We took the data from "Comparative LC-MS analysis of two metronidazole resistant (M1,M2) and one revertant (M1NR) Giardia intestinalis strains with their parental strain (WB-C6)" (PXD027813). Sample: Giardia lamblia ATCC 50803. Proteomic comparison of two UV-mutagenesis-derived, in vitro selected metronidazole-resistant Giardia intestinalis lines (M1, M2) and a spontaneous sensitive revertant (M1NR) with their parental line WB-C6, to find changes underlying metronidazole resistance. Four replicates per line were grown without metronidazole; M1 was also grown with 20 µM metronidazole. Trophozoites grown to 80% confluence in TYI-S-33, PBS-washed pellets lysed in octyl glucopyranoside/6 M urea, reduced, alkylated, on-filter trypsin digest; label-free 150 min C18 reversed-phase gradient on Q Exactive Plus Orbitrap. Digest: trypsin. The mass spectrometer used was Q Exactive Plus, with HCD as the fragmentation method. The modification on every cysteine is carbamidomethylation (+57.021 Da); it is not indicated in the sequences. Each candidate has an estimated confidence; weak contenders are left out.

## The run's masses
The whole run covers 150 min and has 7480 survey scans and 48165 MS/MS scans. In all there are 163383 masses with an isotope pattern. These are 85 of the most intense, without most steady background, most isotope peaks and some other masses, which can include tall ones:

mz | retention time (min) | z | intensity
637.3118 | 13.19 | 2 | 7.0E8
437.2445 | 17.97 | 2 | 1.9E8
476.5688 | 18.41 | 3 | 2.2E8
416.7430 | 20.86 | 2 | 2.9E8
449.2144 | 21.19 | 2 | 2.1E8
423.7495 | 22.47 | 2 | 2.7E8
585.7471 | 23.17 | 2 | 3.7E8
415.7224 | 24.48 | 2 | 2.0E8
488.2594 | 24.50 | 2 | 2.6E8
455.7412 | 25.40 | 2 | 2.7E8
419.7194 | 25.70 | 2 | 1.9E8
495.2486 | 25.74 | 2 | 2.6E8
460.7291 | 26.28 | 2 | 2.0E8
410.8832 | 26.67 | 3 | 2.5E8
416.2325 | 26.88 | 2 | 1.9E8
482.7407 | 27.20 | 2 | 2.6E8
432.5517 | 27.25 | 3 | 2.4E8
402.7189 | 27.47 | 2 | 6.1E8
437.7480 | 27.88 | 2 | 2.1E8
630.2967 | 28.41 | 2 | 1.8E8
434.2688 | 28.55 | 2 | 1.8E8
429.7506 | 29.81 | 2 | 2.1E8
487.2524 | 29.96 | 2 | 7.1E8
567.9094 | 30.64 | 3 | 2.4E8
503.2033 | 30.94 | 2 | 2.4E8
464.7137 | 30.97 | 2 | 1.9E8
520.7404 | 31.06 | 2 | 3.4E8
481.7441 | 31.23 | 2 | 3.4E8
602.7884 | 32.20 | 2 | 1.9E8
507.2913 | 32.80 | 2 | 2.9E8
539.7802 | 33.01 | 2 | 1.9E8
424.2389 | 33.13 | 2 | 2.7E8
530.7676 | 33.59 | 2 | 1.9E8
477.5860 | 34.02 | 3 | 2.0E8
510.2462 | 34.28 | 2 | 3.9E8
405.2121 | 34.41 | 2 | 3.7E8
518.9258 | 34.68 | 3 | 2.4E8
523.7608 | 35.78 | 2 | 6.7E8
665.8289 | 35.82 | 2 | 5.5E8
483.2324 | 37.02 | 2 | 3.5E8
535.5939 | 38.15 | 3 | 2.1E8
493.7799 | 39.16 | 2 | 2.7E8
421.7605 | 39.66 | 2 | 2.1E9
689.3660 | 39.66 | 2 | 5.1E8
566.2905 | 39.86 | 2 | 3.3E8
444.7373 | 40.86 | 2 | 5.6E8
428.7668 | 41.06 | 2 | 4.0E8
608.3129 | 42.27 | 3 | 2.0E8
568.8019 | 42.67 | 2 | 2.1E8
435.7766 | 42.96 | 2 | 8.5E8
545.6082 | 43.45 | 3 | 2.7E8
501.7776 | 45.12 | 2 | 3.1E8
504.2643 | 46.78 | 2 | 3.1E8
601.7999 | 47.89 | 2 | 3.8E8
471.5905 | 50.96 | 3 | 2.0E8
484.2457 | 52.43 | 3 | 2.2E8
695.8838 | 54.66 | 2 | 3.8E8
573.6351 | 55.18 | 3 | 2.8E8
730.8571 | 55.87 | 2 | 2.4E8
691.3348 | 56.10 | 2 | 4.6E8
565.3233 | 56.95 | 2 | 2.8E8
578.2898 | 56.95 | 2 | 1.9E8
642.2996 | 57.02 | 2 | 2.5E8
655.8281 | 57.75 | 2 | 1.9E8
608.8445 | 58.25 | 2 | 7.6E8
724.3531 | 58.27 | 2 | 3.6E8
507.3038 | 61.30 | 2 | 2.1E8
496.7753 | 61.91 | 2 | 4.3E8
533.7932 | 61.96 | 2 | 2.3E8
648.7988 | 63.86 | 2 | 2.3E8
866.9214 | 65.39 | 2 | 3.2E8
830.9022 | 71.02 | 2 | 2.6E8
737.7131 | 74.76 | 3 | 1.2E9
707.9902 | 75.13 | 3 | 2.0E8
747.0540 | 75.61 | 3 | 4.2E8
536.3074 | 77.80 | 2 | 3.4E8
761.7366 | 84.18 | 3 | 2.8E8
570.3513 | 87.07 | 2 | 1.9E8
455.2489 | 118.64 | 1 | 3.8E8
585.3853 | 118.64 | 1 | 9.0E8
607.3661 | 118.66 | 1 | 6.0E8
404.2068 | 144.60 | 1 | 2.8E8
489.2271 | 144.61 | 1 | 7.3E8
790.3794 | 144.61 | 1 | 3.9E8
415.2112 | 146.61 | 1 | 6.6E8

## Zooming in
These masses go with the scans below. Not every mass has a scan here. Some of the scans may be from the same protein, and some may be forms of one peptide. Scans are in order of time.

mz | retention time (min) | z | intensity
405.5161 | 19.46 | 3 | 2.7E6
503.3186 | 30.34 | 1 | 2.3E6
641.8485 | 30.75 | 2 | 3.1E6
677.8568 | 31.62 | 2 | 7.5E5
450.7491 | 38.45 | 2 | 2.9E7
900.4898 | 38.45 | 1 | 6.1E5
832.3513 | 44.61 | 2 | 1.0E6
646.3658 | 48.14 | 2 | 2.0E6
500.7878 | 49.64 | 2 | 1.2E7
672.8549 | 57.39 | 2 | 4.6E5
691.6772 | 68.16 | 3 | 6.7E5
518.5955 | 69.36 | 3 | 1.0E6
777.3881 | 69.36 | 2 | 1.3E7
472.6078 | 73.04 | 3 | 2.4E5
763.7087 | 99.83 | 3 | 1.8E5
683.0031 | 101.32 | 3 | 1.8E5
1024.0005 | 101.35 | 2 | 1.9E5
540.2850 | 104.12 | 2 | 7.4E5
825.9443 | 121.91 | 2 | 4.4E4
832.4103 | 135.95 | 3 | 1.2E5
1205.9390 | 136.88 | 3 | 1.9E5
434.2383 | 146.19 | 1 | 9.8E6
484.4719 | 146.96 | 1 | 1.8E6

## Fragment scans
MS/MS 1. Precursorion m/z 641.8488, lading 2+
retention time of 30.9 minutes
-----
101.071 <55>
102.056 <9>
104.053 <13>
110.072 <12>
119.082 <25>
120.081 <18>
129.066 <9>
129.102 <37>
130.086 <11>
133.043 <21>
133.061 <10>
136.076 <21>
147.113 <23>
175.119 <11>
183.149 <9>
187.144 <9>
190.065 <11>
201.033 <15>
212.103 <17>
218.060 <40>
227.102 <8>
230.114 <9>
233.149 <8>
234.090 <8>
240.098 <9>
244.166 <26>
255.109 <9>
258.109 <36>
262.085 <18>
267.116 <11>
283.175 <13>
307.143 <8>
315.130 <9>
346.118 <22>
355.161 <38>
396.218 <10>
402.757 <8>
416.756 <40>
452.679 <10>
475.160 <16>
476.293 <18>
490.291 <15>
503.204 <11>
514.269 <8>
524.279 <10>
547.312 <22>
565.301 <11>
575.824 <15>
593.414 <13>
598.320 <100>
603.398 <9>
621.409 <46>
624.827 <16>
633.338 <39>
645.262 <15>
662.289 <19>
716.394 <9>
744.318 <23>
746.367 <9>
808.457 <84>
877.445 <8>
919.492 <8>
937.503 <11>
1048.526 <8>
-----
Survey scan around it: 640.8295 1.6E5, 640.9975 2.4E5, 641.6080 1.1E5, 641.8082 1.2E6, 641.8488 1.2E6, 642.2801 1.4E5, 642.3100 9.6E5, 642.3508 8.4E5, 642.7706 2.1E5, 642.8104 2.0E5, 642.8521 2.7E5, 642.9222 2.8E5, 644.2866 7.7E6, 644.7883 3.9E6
Proposed peptide: unassigned

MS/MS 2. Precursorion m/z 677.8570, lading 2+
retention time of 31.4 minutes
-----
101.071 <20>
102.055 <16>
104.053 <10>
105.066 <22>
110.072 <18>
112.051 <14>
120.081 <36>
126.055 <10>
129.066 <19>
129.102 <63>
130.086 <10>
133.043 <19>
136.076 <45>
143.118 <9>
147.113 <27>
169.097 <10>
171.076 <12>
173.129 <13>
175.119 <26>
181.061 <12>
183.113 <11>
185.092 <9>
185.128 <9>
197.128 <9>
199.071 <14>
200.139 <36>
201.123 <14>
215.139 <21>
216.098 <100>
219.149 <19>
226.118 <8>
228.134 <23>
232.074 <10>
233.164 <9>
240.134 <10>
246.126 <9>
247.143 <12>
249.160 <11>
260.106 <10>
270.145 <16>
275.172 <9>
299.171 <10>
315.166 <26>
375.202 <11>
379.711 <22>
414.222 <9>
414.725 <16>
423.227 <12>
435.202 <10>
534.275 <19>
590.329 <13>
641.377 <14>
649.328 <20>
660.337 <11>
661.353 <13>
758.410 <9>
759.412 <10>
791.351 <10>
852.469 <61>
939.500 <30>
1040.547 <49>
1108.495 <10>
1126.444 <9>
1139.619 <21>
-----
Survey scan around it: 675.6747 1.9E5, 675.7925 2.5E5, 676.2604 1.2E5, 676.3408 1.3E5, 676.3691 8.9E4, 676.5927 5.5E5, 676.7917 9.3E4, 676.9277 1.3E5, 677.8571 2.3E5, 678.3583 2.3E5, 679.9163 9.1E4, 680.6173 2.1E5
Proposed peptide: SQVTSPNPQLQR (prob. 0.99)
Fragment matches:
216.098 → b2
852.469 → y7
1040.547 → y9
939.500 → y8
175.119 → y1
315.166 → b3
1139.619 → y10
101.071 → imm(Q)
199.071 → b2-17
641.377 → y5

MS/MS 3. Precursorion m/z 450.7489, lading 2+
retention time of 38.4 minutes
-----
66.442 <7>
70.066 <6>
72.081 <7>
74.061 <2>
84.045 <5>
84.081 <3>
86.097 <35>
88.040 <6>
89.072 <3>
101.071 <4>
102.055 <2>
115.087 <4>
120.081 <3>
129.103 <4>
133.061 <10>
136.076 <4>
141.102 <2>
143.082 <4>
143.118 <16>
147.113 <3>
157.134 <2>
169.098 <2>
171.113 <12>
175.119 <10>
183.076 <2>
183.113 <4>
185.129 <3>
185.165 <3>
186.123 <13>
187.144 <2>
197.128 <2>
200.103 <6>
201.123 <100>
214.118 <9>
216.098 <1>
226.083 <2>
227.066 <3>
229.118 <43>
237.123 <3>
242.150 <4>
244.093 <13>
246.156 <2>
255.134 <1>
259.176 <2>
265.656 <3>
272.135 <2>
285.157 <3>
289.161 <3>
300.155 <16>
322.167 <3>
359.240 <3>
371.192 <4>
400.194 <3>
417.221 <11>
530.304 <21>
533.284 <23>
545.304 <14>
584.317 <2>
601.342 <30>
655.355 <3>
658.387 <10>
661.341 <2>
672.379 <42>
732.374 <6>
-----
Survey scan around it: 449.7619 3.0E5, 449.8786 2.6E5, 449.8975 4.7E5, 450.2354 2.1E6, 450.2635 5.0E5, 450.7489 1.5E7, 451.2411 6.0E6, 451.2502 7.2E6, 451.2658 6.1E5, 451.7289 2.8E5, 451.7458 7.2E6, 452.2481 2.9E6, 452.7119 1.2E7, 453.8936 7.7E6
Proposed peptide: DLAALQNR (prob. 0.99)
Fragment matches:
201.123 → a2
229.118 → b2
672.379 → y6
86.097 → imm(L/I)
601.342 → y5
530.304 → y4
300.155 → b3
417.221 → y3
175.119 → y1
88.040 → a1
84.045 → imm(Q-17)
101.071 → imm(Q)
242.150 → int(LQ)
143.082 → int(AA)
115.087 → int(AA-28)
371.192 → b4
289.161 → y2
185.129 → int(LA)
265.656 → y4^2
655.355 → y6-17
400.194 → y3-17
157.134 → int(LA-28)
272.135 → y2-17
584.317 → y5-17

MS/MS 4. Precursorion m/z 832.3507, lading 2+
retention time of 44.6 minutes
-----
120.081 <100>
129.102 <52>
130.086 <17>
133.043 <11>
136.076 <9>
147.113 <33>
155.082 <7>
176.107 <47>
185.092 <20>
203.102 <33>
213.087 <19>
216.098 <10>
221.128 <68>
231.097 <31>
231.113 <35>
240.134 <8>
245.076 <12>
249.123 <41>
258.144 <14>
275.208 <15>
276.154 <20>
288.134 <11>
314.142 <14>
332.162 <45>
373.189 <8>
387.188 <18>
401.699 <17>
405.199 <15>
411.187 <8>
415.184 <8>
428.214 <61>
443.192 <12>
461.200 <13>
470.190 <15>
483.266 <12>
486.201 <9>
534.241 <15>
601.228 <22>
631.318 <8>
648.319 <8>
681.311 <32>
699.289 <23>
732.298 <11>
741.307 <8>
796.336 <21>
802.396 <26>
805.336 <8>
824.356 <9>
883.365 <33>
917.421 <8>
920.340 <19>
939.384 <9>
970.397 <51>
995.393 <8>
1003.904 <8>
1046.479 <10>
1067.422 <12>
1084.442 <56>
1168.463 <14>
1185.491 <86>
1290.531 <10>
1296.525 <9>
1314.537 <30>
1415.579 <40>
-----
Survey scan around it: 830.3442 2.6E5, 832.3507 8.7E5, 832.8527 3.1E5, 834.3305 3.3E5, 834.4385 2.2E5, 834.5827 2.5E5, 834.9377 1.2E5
Proposed peptide: FTTETNSSDFEEEK (prob. 0.99)
Fragment matches:
120.081 → imm(F)
1185.491 → y10
221.128 → a2
1084.442 → y9
129.102 → y1-18
970.397 → y8
332.162 → b3-18
249.123 → b2
1415.579 → y12
231.113 → b2-18
203.102 → int(TT)
883.365 → y7
147.113 → y1
681.311 → y5
231.097 → int(TE)
1314.537 → y11
699.289 → y12-18^2
796.336 → y6
276.154 → y2
185.092 → int(TT-18)
213.087 → int(TE-18)
387.188 → y3-18
130.086 → y1-17
534.241 → y4
405.199 → y3
258.144 → y2-18
1168.463 → y10-17
461.200 → b4-18
1067.422 → y9-17
216.098 → int(TN)
1296.525 → y11-18

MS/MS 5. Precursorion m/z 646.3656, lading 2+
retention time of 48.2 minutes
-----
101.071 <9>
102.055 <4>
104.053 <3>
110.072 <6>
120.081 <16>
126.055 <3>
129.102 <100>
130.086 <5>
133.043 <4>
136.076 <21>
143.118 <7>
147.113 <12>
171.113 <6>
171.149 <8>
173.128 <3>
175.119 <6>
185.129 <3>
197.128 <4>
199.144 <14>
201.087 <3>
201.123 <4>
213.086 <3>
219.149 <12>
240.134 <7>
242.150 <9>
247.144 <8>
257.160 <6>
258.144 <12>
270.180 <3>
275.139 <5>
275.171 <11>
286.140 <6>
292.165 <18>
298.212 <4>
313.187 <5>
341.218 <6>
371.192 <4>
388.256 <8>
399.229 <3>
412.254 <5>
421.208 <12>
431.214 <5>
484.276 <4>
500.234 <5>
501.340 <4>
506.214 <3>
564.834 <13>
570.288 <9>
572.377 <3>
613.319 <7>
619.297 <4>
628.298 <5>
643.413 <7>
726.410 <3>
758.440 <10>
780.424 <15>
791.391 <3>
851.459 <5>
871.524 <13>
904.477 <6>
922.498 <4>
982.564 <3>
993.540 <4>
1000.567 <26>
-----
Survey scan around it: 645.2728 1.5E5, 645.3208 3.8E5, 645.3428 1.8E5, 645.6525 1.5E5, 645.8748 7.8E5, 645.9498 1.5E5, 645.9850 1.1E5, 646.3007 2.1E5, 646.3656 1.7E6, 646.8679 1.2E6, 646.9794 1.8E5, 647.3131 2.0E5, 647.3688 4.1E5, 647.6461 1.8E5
Proposed peptide: YKELDAALIQK (prob. 0.99)
Fragment matches:
129.102 → y1-18
1000.567 → y9
136.076 → imm(Y)
292.165 → b2
564.834 → y10^2
871.524 → y8
258.144 → y2-17
421.208 → b3
147.113 → y1
275.171 → y2
758.440 → y7
101.071 → imm(Q)
388.256 → y3
643.413 → y6
257.160 → y2-18
904.477 → b8
275.139 → b2-17
130.086 → y1-17
371.192 → int(LDAA)
102.055 → imm(E)
298.212 → int(ALI)
501.340 → y4
982.564 → y9-18
572.377 → y5
791.391 → b7

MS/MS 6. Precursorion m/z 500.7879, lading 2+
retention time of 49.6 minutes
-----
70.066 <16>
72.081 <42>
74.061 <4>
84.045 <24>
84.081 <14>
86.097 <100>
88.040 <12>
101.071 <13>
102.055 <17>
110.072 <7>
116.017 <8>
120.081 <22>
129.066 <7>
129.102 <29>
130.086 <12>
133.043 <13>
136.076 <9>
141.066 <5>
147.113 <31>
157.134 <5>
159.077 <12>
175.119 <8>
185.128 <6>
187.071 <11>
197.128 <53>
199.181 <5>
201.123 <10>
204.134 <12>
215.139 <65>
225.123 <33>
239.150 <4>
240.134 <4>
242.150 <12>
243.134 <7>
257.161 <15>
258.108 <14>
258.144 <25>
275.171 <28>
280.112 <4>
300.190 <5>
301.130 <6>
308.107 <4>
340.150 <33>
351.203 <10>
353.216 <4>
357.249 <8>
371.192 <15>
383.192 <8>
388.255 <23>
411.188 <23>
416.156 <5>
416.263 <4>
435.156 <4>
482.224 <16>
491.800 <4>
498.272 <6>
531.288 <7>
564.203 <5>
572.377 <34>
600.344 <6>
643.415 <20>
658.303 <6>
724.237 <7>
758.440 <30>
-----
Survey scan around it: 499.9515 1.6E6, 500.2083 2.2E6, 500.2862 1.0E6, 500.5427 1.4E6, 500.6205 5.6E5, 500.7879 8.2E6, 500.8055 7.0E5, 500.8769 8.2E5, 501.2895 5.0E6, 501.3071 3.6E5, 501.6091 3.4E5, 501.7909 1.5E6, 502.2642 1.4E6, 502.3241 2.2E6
Relative to scan 5, this peptide measures about 291.16 Da lighter. Shared peaks include scan 5's y1, y2, y3, y5, y6 and y7.
Proposed peptide: ELDAALIQK (prob. 0.99)
Fragment matches:
86.097 → imm(L/I)
215.139 → a2
572.377 → y5
225.123 → b2-18
340.150 → b3-18
147.113 → y1
758.440 → y7
129.102 → y1-18
275.171 → y2
258.144 → y2-17
84.045 → imm(E-18)
388.255 → y3
411.188 → b4-18
643.415 → y6
102.055 → a1
482.224 → b5-18
371.192 → int(LDAA)
257.161 → y2-18
84.081 → imm(K-17)
258.108 → int(DAA)
101.071 → imm(Q)
130.086 → y1-17
88.040 → imm(D)
159.077 → int(DA-28)
242.150 → int(IQ)
187.071 → int(DA)
243.134 → b2
185.128 → int(AL)
157.134 → int(AL-28)

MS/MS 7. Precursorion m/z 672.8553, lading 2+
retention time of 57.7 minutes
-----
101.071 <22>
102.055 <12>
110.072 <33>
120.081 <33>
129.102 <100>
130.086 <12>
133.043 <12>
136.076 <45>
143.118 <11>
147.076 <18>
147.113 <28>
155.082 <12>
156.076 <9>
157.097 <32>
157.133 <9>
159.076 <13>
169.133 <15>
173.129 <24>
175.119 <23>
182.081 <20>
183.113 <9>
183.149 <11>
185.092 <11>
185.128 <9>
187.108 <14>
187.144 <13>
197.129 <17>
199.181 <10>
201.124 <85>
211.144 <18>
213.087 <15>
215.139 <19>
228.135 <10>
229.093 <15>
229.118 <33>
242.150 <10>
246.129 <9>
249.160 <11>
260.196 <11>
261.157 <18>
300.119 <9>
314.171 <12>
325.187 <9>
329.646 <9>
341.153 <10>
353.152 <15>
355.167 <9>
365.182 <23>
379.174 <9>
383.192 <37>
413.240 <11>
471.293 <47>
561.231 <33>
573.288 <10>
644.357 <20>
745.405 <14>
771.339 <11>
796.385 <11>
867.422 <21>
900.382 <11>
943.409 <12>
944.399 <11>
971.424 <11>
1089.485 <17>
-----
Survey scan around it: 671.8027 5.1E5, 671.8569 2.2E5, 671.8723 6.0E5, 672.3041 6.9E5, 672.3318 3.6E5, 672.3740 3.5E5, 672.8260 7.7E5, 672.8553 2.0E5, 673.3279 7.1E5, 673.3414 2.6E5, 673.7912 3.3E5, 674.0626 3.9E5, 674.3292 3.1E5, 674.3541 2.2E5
Proposed peptide: no confident match

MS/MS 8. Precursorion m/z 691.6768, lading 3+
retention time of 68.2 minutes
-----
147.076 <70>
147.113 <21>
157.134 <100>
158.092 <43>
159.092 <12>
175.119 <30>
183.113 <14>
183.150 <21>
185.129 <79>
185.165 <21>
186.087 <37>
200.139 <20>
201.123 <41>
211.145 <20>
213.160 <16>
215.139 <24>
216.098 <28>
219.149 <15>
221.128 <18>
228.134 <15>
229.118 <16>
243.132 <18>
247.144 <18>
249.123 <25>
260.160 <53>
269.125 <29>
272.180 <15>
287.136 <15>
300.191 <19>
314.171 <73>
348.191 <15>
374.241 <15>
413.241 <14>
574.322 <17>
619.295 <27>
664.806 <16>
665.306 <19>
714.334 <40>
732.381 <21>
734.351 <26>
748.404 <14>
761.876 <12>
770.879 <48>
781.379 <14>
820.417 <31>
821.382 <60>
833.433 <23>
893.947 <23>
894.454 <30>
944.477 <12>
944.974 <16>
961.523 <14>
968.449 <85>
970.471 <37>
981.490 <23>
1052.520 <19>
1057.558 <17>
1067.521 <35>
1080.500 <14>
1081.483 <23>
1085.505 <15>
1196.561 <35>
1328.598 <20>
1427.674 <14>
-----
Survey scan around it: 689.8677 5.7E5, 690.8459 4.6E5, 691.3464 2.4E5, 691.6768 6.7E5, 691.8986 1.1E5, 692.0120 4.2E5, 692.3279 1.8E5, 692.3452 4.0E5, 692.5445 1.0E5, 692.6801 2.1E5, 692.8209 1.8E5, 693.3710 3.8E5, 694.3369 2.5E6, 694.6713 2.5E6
Proposed peptide: NATFVIVNEDHTLGNCIR (prob. 0.99)
Fragment matches:
770.879 → y13^2
158.092 → a2
714.334 → y12^2
186.087 → b2
970.471 → y8
1196.561 → y10-18
1067.521 → y9-18
820.417 → y14^2
175.119 → y1
894.454 → y15^2+i
269.125 → b3-18
619.295 → y5
833.433 → y7
893.947 → y15^2
732.381 → y6
1328.598 → y11
665.306 → y11^2+i
944.974 → y16^2+i
664.806 → y11^2
348.191 → int(TFV)
287.136 → b3
1085.505 → y9
1427.674 → y12
761.876 → y13-18^2
944.477 → y16^2
Probable second peptide in the scan: AIEVFSCAENLK (2+), giving y1 147.113, b2 185.129, b3 314.171, y3 374.241, b4 413.241, y5 574.322, y6 734.351, y7 821.382, y8 968.449

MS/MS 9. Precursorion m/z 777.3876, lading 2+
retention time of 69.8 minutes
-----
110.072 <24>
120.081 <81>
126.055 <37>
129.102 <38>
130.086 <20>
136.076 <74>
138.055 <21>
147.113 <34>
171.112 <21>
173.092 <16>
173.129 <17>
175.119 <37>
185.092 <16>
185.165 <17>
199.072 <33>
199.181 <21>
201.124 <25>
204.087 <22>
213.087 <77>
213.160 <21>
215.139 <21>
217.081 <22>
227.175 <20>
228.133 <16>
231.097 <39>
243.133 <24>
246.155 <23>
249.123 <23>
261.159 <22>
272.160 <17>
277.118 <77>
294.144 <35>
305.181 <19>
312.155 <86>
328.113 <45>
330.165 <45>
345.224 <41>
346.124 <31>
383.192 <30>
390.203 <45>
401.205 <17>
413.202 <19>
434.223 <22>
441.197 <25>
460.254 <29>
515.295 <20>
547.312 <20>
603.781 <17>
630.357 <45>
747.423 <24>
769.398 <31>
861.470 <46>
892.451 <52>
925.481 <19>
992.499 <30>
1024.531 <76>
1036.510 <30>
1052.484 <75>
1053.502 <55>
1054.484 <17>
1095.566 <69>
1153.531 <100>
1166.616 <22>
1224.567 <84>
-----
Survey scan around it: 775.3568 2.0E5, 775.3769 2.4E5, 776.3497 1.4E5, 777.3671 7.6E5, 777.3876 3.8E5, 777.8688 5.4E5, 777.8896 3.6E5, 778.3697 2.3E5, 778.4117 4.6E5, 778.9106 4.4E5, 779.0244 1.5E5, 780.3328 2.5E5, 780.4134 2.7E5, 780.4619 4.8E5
Proposed peptide: ESELAYNSIIESAK (prob. 0.99)
Fragment matches:
312.155 → int(SEL-18)
1024.531 → y9
136.076 → imm(Y)
1095.566 → y10
861.470 → y8
328.113 → b3-18
330.165 → int(SEL)
129.102 → y1-18
147.113 → y1
199.072 → b2-18
346.124 → b3
441.197 → b4-18
201.124 → y2-17
747.423 → y7
217.081 → b2
434.223 → y4
547.312 → y5
130.086 → y1-17
305.181 → y3
401.205 → int(SELA)

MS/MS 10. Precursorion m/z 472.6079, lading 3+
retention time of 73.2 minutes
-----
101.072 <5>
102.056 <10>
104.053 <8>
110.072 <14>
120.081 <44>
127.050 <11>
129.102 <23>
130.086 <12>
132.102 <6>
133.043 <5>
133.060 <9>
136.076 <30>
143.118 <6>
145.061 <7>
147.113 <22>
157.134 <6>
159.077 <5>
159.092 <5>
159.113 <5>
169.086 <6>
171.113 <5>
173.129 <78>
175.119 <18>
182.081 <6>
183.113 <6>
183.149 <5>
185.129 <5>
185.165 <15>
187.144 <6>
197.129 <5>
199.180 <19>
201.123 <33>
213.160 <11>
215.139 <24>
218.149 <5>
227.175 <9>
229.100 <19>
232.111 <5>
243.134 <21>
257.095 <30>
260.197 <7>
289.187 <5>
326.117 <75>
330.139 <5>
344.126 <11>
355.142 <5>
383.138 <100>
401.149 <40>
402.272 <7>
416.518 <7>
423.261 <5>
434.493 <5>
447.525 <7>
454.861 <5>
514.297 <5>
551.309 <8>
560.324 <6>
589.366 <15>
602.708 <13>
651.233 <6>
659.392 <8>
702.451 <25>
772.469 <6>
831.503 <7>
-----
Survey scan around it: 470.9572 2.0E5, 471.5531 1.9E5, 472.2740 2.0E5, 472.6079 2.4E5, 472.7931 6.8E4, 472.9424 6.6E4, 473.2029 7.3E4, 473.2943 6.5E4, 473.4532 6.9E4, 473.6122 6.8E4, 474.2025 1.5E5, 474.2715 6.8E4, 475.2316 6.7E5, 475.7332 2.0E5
Proposed peptide: SLLSGNAIVHYLK via the M+1 peak (prob. 0.99)
Fragment matches:
173.129 → a2
201.123 → b2
136.076 → imm(Y)
129.102 → y1-18
147.113 → y1
110.072 → imm(H)
130.086 → y1-17
551.309 → y10^2
659.392 → y5
260.197 → y2
560.324 → y4
183.113 → b2-18
772.469 → y6
330.139 → int(SGNA)
423.261 → y3

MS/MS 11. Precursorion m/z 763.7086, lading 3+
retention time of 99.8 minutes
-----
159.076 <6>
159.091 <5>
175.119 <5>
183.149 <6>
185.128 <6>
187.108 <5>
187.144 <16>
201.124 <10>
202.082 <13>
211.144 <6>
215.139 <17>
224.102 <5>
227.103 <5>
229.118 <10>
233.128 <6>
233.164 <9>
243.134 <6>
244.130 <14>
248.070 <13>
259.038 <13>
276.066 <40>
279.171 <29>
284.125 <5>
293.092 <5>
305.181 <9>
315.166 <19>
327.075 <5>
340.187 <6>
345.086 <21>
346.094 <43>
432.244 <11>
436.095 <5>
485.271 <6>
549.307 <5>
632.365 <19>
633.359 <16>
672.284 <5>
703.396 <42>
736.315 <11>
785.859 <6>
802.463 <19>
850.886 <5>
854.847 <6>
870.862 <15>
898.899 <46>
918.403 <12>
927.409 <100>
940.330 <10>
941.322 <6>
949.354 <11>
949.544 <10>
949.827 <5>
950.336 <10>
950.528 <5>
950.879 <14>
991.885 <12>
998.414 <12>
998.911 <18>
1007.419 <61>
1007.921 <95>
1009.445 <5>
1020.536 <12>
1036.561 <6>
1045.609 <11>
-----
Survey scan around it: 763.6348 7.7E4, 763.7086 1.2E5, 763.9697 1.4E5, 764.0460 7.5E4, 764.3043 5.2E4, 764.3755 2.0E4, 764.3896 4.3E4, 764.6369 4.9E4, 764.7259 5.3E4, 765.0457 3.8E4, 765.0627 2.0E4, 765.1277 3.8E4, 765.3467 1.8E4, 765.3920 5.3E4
Proposed peptide: DKFTSLTDDETSFVASLGEVK (prob. 0.90)
Fragment matches:
703.396 → y7
802.463 → y8
632.365 → y6
244.130 → b2
432.244 → y4
949.544 → y9
1036.561 → y10
227.103 → b2-17

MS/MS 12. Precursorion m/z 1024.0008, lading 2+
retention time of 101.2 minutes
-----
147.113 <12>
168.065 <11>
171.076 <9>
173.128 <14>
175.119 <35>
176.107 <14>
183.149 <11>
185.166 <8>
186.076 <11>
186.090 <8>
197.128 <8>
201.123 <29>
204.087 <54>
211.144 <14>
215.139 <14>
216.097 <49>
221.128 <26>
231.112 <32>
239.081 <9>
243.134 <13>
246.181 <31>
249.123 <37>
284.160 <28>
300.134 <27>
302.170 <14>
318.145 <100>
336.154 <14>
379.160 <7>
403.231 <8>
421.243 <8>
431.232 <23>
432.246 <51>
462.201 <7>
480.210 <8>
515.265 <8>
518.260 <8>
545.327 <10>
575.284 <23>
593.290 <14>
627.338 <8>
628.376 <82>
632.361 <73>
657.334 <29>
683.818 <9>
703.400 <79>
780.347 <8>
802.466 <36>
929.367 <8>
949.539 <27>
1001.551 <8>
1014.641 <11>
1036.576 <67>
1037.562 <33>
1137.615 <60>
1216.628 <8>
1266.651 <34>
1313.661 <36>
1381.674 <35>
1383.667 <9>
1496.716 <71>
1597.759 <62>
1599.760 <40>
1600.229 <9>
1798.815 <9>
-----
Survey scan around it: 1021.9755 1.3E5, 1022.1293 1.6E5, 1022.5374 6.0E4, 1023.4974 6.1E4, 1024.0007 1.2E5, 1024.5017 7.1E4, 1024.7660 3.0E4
Proposed peptide: FTSLTDDETSFVASLGEVK via the M+1 peak (prob. 0.99)
Fragment matches:
318.145 → b3-18
703.400 → y7
632.361 → y6
1496.716 → y14
1036.576 → y10
1597.759 → y15
1137.615 → y11
432.246 → y4
249.123 → b2
802.466 → y8
1381.674 → y13
1266.651 → y12
231.112 → b2-18
246.181 → y2
201.123 → int(SL)
284.160 → int(TSL-18)
949.539 → y9
221.128 → a2
431.232 → b4-18
302.170 → int(TSL)
215.139 → int(LT)
336.154 → b3
173.128 → int(SL-28)
147.113 → y1
545.327 → y5
780.347 → b7
197.128 → int(LT-18)

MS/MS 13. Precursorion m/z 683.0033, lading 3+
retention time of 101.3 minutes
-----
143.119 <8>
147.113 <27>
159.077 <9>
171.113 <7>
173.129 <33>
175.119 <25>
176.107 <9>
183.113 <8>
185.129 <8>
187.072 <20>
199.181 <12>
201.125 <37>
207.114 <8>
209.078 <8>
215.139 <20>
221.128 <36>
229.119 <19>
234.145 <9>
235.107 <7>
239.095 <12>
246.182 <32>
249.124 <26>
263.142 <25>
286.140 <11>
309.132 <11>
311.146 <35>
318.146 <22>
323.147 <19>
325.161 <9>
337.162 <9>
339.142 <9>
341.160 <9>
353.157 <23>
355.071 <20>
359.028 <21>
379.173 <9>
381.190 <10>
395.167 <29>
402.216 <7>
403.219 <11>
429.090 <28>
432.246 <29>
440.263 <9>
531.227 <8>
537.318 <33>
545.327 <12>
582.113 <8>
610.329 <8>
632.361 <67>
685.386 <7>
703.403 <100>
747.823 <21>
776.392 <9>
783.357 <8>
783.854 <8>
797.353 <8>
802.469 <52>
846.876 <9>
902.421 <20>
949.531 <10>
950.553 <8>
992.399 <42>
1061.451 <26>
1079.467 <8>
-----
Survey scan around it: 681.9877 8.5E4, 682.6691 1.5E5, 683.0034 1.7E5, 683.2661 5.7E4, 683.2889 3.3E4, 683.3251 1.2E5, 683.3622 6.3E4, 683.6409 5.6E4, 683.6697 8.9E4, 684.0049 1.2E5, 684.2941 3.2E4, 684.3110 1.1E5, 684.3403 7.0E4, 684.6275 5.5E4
Proposed peptide: FTSLTDDETSFVASLGEVK via the M+1 peak (prob. 0.99)
Fragment matches:
703.403 → y7
632.361 → y6
802.469 → y8
221.128 → a2
246.182 → y2
432.246 → y4
147.113 → y1
249.124 → b2
318.146 → b3-18
545.327 → y5
286.140 → int(GEV)
403.219 → int(TSLT)
949.531 → y9
1079.467 → b10-18
685.386 → y7-18

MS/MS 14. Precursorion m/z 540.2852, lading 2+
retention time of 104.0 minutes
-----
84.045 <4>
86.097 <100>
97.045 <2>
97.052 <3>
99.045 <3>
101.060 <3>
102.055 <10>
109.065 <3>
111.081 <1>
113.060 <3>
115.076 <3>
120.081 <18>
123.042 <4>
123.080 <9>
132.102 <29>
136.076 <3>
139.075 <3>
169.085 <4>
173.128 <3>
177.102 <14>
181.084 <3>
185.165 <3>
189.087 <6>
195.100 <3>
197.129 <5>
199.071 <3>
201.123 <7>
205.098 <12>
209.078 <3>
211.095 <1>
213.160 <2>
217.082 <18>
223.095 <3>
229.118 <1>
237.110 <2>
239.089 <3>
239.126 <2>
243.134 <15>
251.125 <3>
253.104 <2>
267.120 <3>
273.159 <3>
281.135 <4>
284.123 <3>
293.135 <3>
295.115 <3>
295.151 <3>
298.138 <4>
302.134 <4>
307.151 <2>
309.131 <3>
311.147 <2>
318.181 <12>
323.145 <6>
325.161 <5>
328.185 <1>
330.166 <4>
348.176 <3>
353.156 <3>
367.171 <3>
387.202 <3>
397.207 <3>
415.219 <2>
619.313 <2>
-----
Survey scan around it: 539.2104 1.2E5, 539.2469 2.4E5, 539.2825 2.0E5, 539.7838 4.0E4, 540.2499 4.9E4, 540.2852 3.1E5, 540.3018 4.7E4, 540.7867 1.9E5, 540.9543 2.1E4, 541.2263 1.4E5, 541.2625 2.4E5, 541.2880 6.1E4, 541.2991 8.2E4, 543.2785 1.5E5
Proposed peptide: GFIVDSISEL (prob. 0.50); other (prob. 0.50)
Fragment matches:
86.097 → imm(L/I)
132.102 → y1
217.082 → int(SE)
120.081 → imm(F)
243.134 → y2-18
177.102 → a2
318.181 → b3
205.098 → b2
102.055 → imm(E)
201.123 → int(SI)
189.087 → int(SE-28)
84.045 → imm(E-18)
302.134 → int(VDS)
330.166 → y3-18
284.123 → int(VDS-18)
199.071 → int(SE-18)
185.165 → int(IV-28)
348.176 → y3
173.128 → int(SI-28)
213.160 → int(IV)
415.219 → int(IVDS)
619.313 → b6
328.185 → int(IVD)

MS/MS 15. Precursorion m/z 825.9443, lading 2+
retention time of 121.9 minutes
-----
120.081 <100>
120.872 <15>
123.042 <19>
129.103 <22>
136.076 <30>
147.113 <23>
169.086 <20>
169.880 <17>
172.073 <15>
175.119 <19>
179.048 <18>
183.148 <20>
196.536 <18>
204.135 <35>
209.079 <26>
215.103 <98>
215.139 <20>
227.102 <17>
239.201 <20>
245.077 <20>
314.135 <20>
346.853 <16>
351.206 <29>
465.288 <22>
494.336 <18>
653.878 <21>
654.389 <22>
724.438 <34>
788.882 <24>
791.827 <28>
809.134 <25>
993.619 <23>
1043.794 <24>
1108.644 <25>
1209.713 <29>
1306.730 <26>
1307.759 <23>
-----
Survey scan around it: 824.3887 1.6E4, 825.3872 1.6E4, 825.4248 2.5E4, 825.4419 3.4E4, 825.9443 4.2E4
Proposed peptide: VDEPTDGLVFILFGK via the M+1 peak (prob. 0.99)
Fragment matches:
120.081 → imm(F)
215.103 → b2
204.135 → y2
724.438 → y6
351.206 → y3
1306.730 → y12
1108.644 → y10
147.113 → y1
993.619 → y9
129.103 → y1-18
653.878 → y12^2
245.077 → int(DE)
314.135 → int(PTD)
227.102 → int(EP)

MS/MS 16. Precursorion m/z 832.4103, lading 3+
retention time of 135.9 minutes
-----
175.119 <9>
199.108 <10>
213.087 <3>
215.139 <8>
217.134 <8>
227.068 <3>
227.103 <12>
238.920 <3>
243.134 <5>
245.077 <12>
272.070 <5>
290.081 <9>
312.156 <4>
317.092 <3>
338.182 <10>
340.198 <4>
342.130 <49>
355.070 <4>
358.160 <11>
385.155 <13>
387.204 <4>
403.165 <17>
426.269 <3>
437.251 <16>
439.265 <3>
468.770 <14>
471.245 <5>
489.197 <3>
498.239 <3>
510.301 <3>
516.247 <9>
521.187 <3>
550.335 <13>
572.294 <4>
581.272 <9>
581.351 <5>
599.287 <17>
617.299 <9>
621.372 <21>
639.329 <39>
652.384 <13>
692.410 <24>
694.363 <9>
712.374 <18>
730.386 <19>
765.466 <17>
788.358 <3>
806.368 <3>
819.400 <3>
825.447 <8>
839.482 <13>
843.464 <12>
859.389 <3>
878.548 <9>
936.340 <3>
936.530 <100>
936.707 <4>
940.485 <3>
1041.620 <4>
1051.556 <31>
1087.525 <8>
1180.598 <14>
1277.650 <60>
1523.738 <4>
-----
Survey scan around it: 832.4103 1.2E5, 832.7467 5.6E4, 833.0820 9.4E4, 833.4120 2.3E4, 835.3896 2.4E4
Proposed peptide: ECLLTLLEDMPEDPFAAIVYR (prob. 0.99)
Fragment matches:
936.530 → y8
1277.650 → y11
342.130 → int(PED)
639.329 → y11^2
1051.556 → y9
692.410 → y6
621.372 → y5
730.386 → b6
712.374 → b6-18
403.165 → b3
599.287 → b5-18
437.251 → y3
468.770 → y8^2
1180.598 → y10
550.335 → y4
385.155 → b3-18
839.482 → y7
245.077 → int(ED)
843.464 → b7
227.103 → int(PE)
358.160 → int(LED)
338.182 → y2
199.108 → int(PE-28)
617.299 → b5
290.081 → b2
175.119 → y1
516.247 → b4
825.447 → b7-18
1087.525 → b9
215.139 → int(LT)
243.134 → int(LE)
471.245 → int(LLED)
272.070 → b2-18
387.204 → int(CLL)
498.239 → b4-18
213.087 → int(DP)
489.197 → int(EDPF)
227.068 → int(ED-18)

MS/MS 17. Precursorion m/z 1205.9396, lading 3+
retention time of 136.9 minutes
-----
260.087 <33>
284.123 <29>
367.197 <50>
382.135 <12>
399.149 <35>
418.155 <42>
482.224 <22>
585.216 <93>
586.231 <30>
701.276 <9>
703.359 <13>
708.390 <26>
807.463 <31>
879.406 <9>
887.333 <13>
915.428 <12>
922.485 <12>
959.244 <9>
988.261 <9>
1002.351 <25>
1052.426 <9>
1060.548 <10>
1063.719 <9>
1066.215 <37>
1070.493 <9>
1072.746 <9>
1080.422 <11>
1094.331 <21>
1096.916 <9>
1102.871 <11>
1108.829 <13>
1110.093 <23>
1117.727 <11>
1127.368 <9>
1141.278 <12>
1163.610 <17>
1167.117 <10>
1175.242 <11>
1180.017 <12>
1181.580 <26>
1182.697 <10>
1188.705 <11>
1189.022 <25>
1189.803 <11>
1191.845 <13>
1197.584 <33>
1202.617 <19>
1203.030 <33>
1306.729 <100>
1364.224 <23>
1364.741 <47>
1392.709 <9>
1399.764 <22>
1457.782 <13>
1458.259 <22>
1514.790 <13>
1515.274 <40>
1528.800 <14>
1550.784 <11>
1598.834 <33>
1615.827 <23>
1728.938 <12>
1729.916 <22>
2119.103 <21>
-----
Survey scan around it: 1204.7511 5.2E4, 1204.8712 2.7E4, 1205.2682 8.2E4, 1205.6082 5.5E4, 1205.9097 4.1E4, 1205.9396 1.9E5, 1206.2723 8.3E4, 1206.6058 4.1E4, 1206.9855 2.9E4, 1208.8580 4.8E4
Proposed peptide: ASSGDPADDADPALLVNYILSHQDLLDVLLDGYK via the M+2 peak (prob. 0.90)
Fragment matches:
1306.729 → y23^2
585.216 → int(PADDAD)
367.197 → y3
418.155 → b5
399.149 → int(DPAD)
1598.834 → y29^2
260.087 → int(SGD)
807.463 → y7
284.123 → int(DPA)
708.390 → y6
1002.351 → b11
1364.224 → y24^2
1615.827 → y14
1399.764 → y25^2
482.224 → y4
2119.103 → y18
1528.800 → y13
887.333 → b10
1514.790 → y27^2
922.485 → y8
1728.938 → y15
701.276 → b8

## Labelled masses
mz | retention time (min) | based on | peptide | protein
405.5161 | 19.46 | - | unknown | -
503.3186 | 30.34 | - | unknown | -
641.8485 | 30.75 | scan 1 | unknown | -
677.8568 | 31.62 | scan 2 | SQVTSPNPQLQR | Mo25-like protein (A8BB10)
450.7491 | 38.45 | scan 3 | DLAALQNR | Deflagellation inducible protein (A8BS67)
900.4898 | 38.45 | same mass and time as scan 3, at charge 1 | DLAALQNR | Deflagellation inducible protein (A8BS67)
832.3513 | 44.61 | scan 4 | FTTETNSSDFEEEK | Mo25-like protein (A8BB10)
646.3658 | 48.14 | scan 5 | YKELDAALIQK | Deflagellation inducible protein (A8BS67)
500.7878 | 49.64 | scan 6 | ELDAALIQK | Deflagellation inducible protein (A8BS67)
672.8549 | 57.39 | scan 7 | unknown | -
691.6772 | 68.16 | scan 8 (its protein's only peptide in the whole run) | NATFVIVNEDHTLGNCIR | DNA-directed RNA polymerases I and III 16 kDa polypeptide (A8B7A8) (rests on one peptide)
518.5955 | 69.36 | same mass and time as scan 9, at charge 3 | ESELAYNSIIESAK | Deflagellation inducible protein (A8BS67)
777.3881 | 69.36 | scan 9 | ESELAYNSIIESAK | Deflagellation inducible protein (A8BS67)
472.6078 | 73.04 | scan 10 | SLLSGNAIVHYLK via the M+1 peak | Transcription factor, CAP family protein (A8B391)
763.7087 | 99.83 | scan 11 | DKFTSLTDDETSFVASLGEVK | Transcription factor, CAP family protein (A8B391)
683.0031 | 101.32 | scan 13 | FTSLTDDETSFVASLGEVK via the M+1 peak | Transcription factor, CAP family protein (A8B391)
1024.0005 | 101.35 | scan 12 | FTSLTDDETSFVASLGEVK via the M+1 peak | Transcription factor, CAP family protein (A8B391)
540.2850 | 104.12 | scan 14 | GFIVDSISEL (only a guess) | Mo25-like protein (A8BB10), if the peptide is right
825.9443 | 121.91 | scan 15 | VDEPTDGLVFILFGK via the M+1 peak | Transcription factor, CAP family protein (A8B391)
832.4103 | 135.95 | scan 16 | ECLLTLLEDMPEDPFAAIVYR | Transcription factor, CAP family protein (A8B391)
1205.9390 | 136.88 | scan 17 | ASSGDPADDADPALLVNYILSHQDLLDVLLDGYK via the M+2 peak | Mo25-like protein (A8BB10)
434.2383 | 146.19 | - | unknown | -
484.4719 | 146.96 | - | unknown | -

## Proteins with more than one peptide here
- Scans 2, 4 and 17: 3 peptides of Mo25-like protein (GL50803_0017294, A8BB10). These scans cover residues 45-56, 101-134 and 309-322 of its 332 residues. Scan 14 may belong here too.
- Scans 3, 5, 6 and 9: 4 peptides of Deflagellation inducible protein (GL50803_0016263, A8BS67). These scans cover residues 46-64 and 77-90 of its 106 residues.
- Scans 10, 11, 12, 13, 15 and 16: 5 peptides of Transcription factor, CAP family protein (GL50803_005768, A8B391). These scans cover residues 59-79, 153-167 and 256-289 of its 369 residues.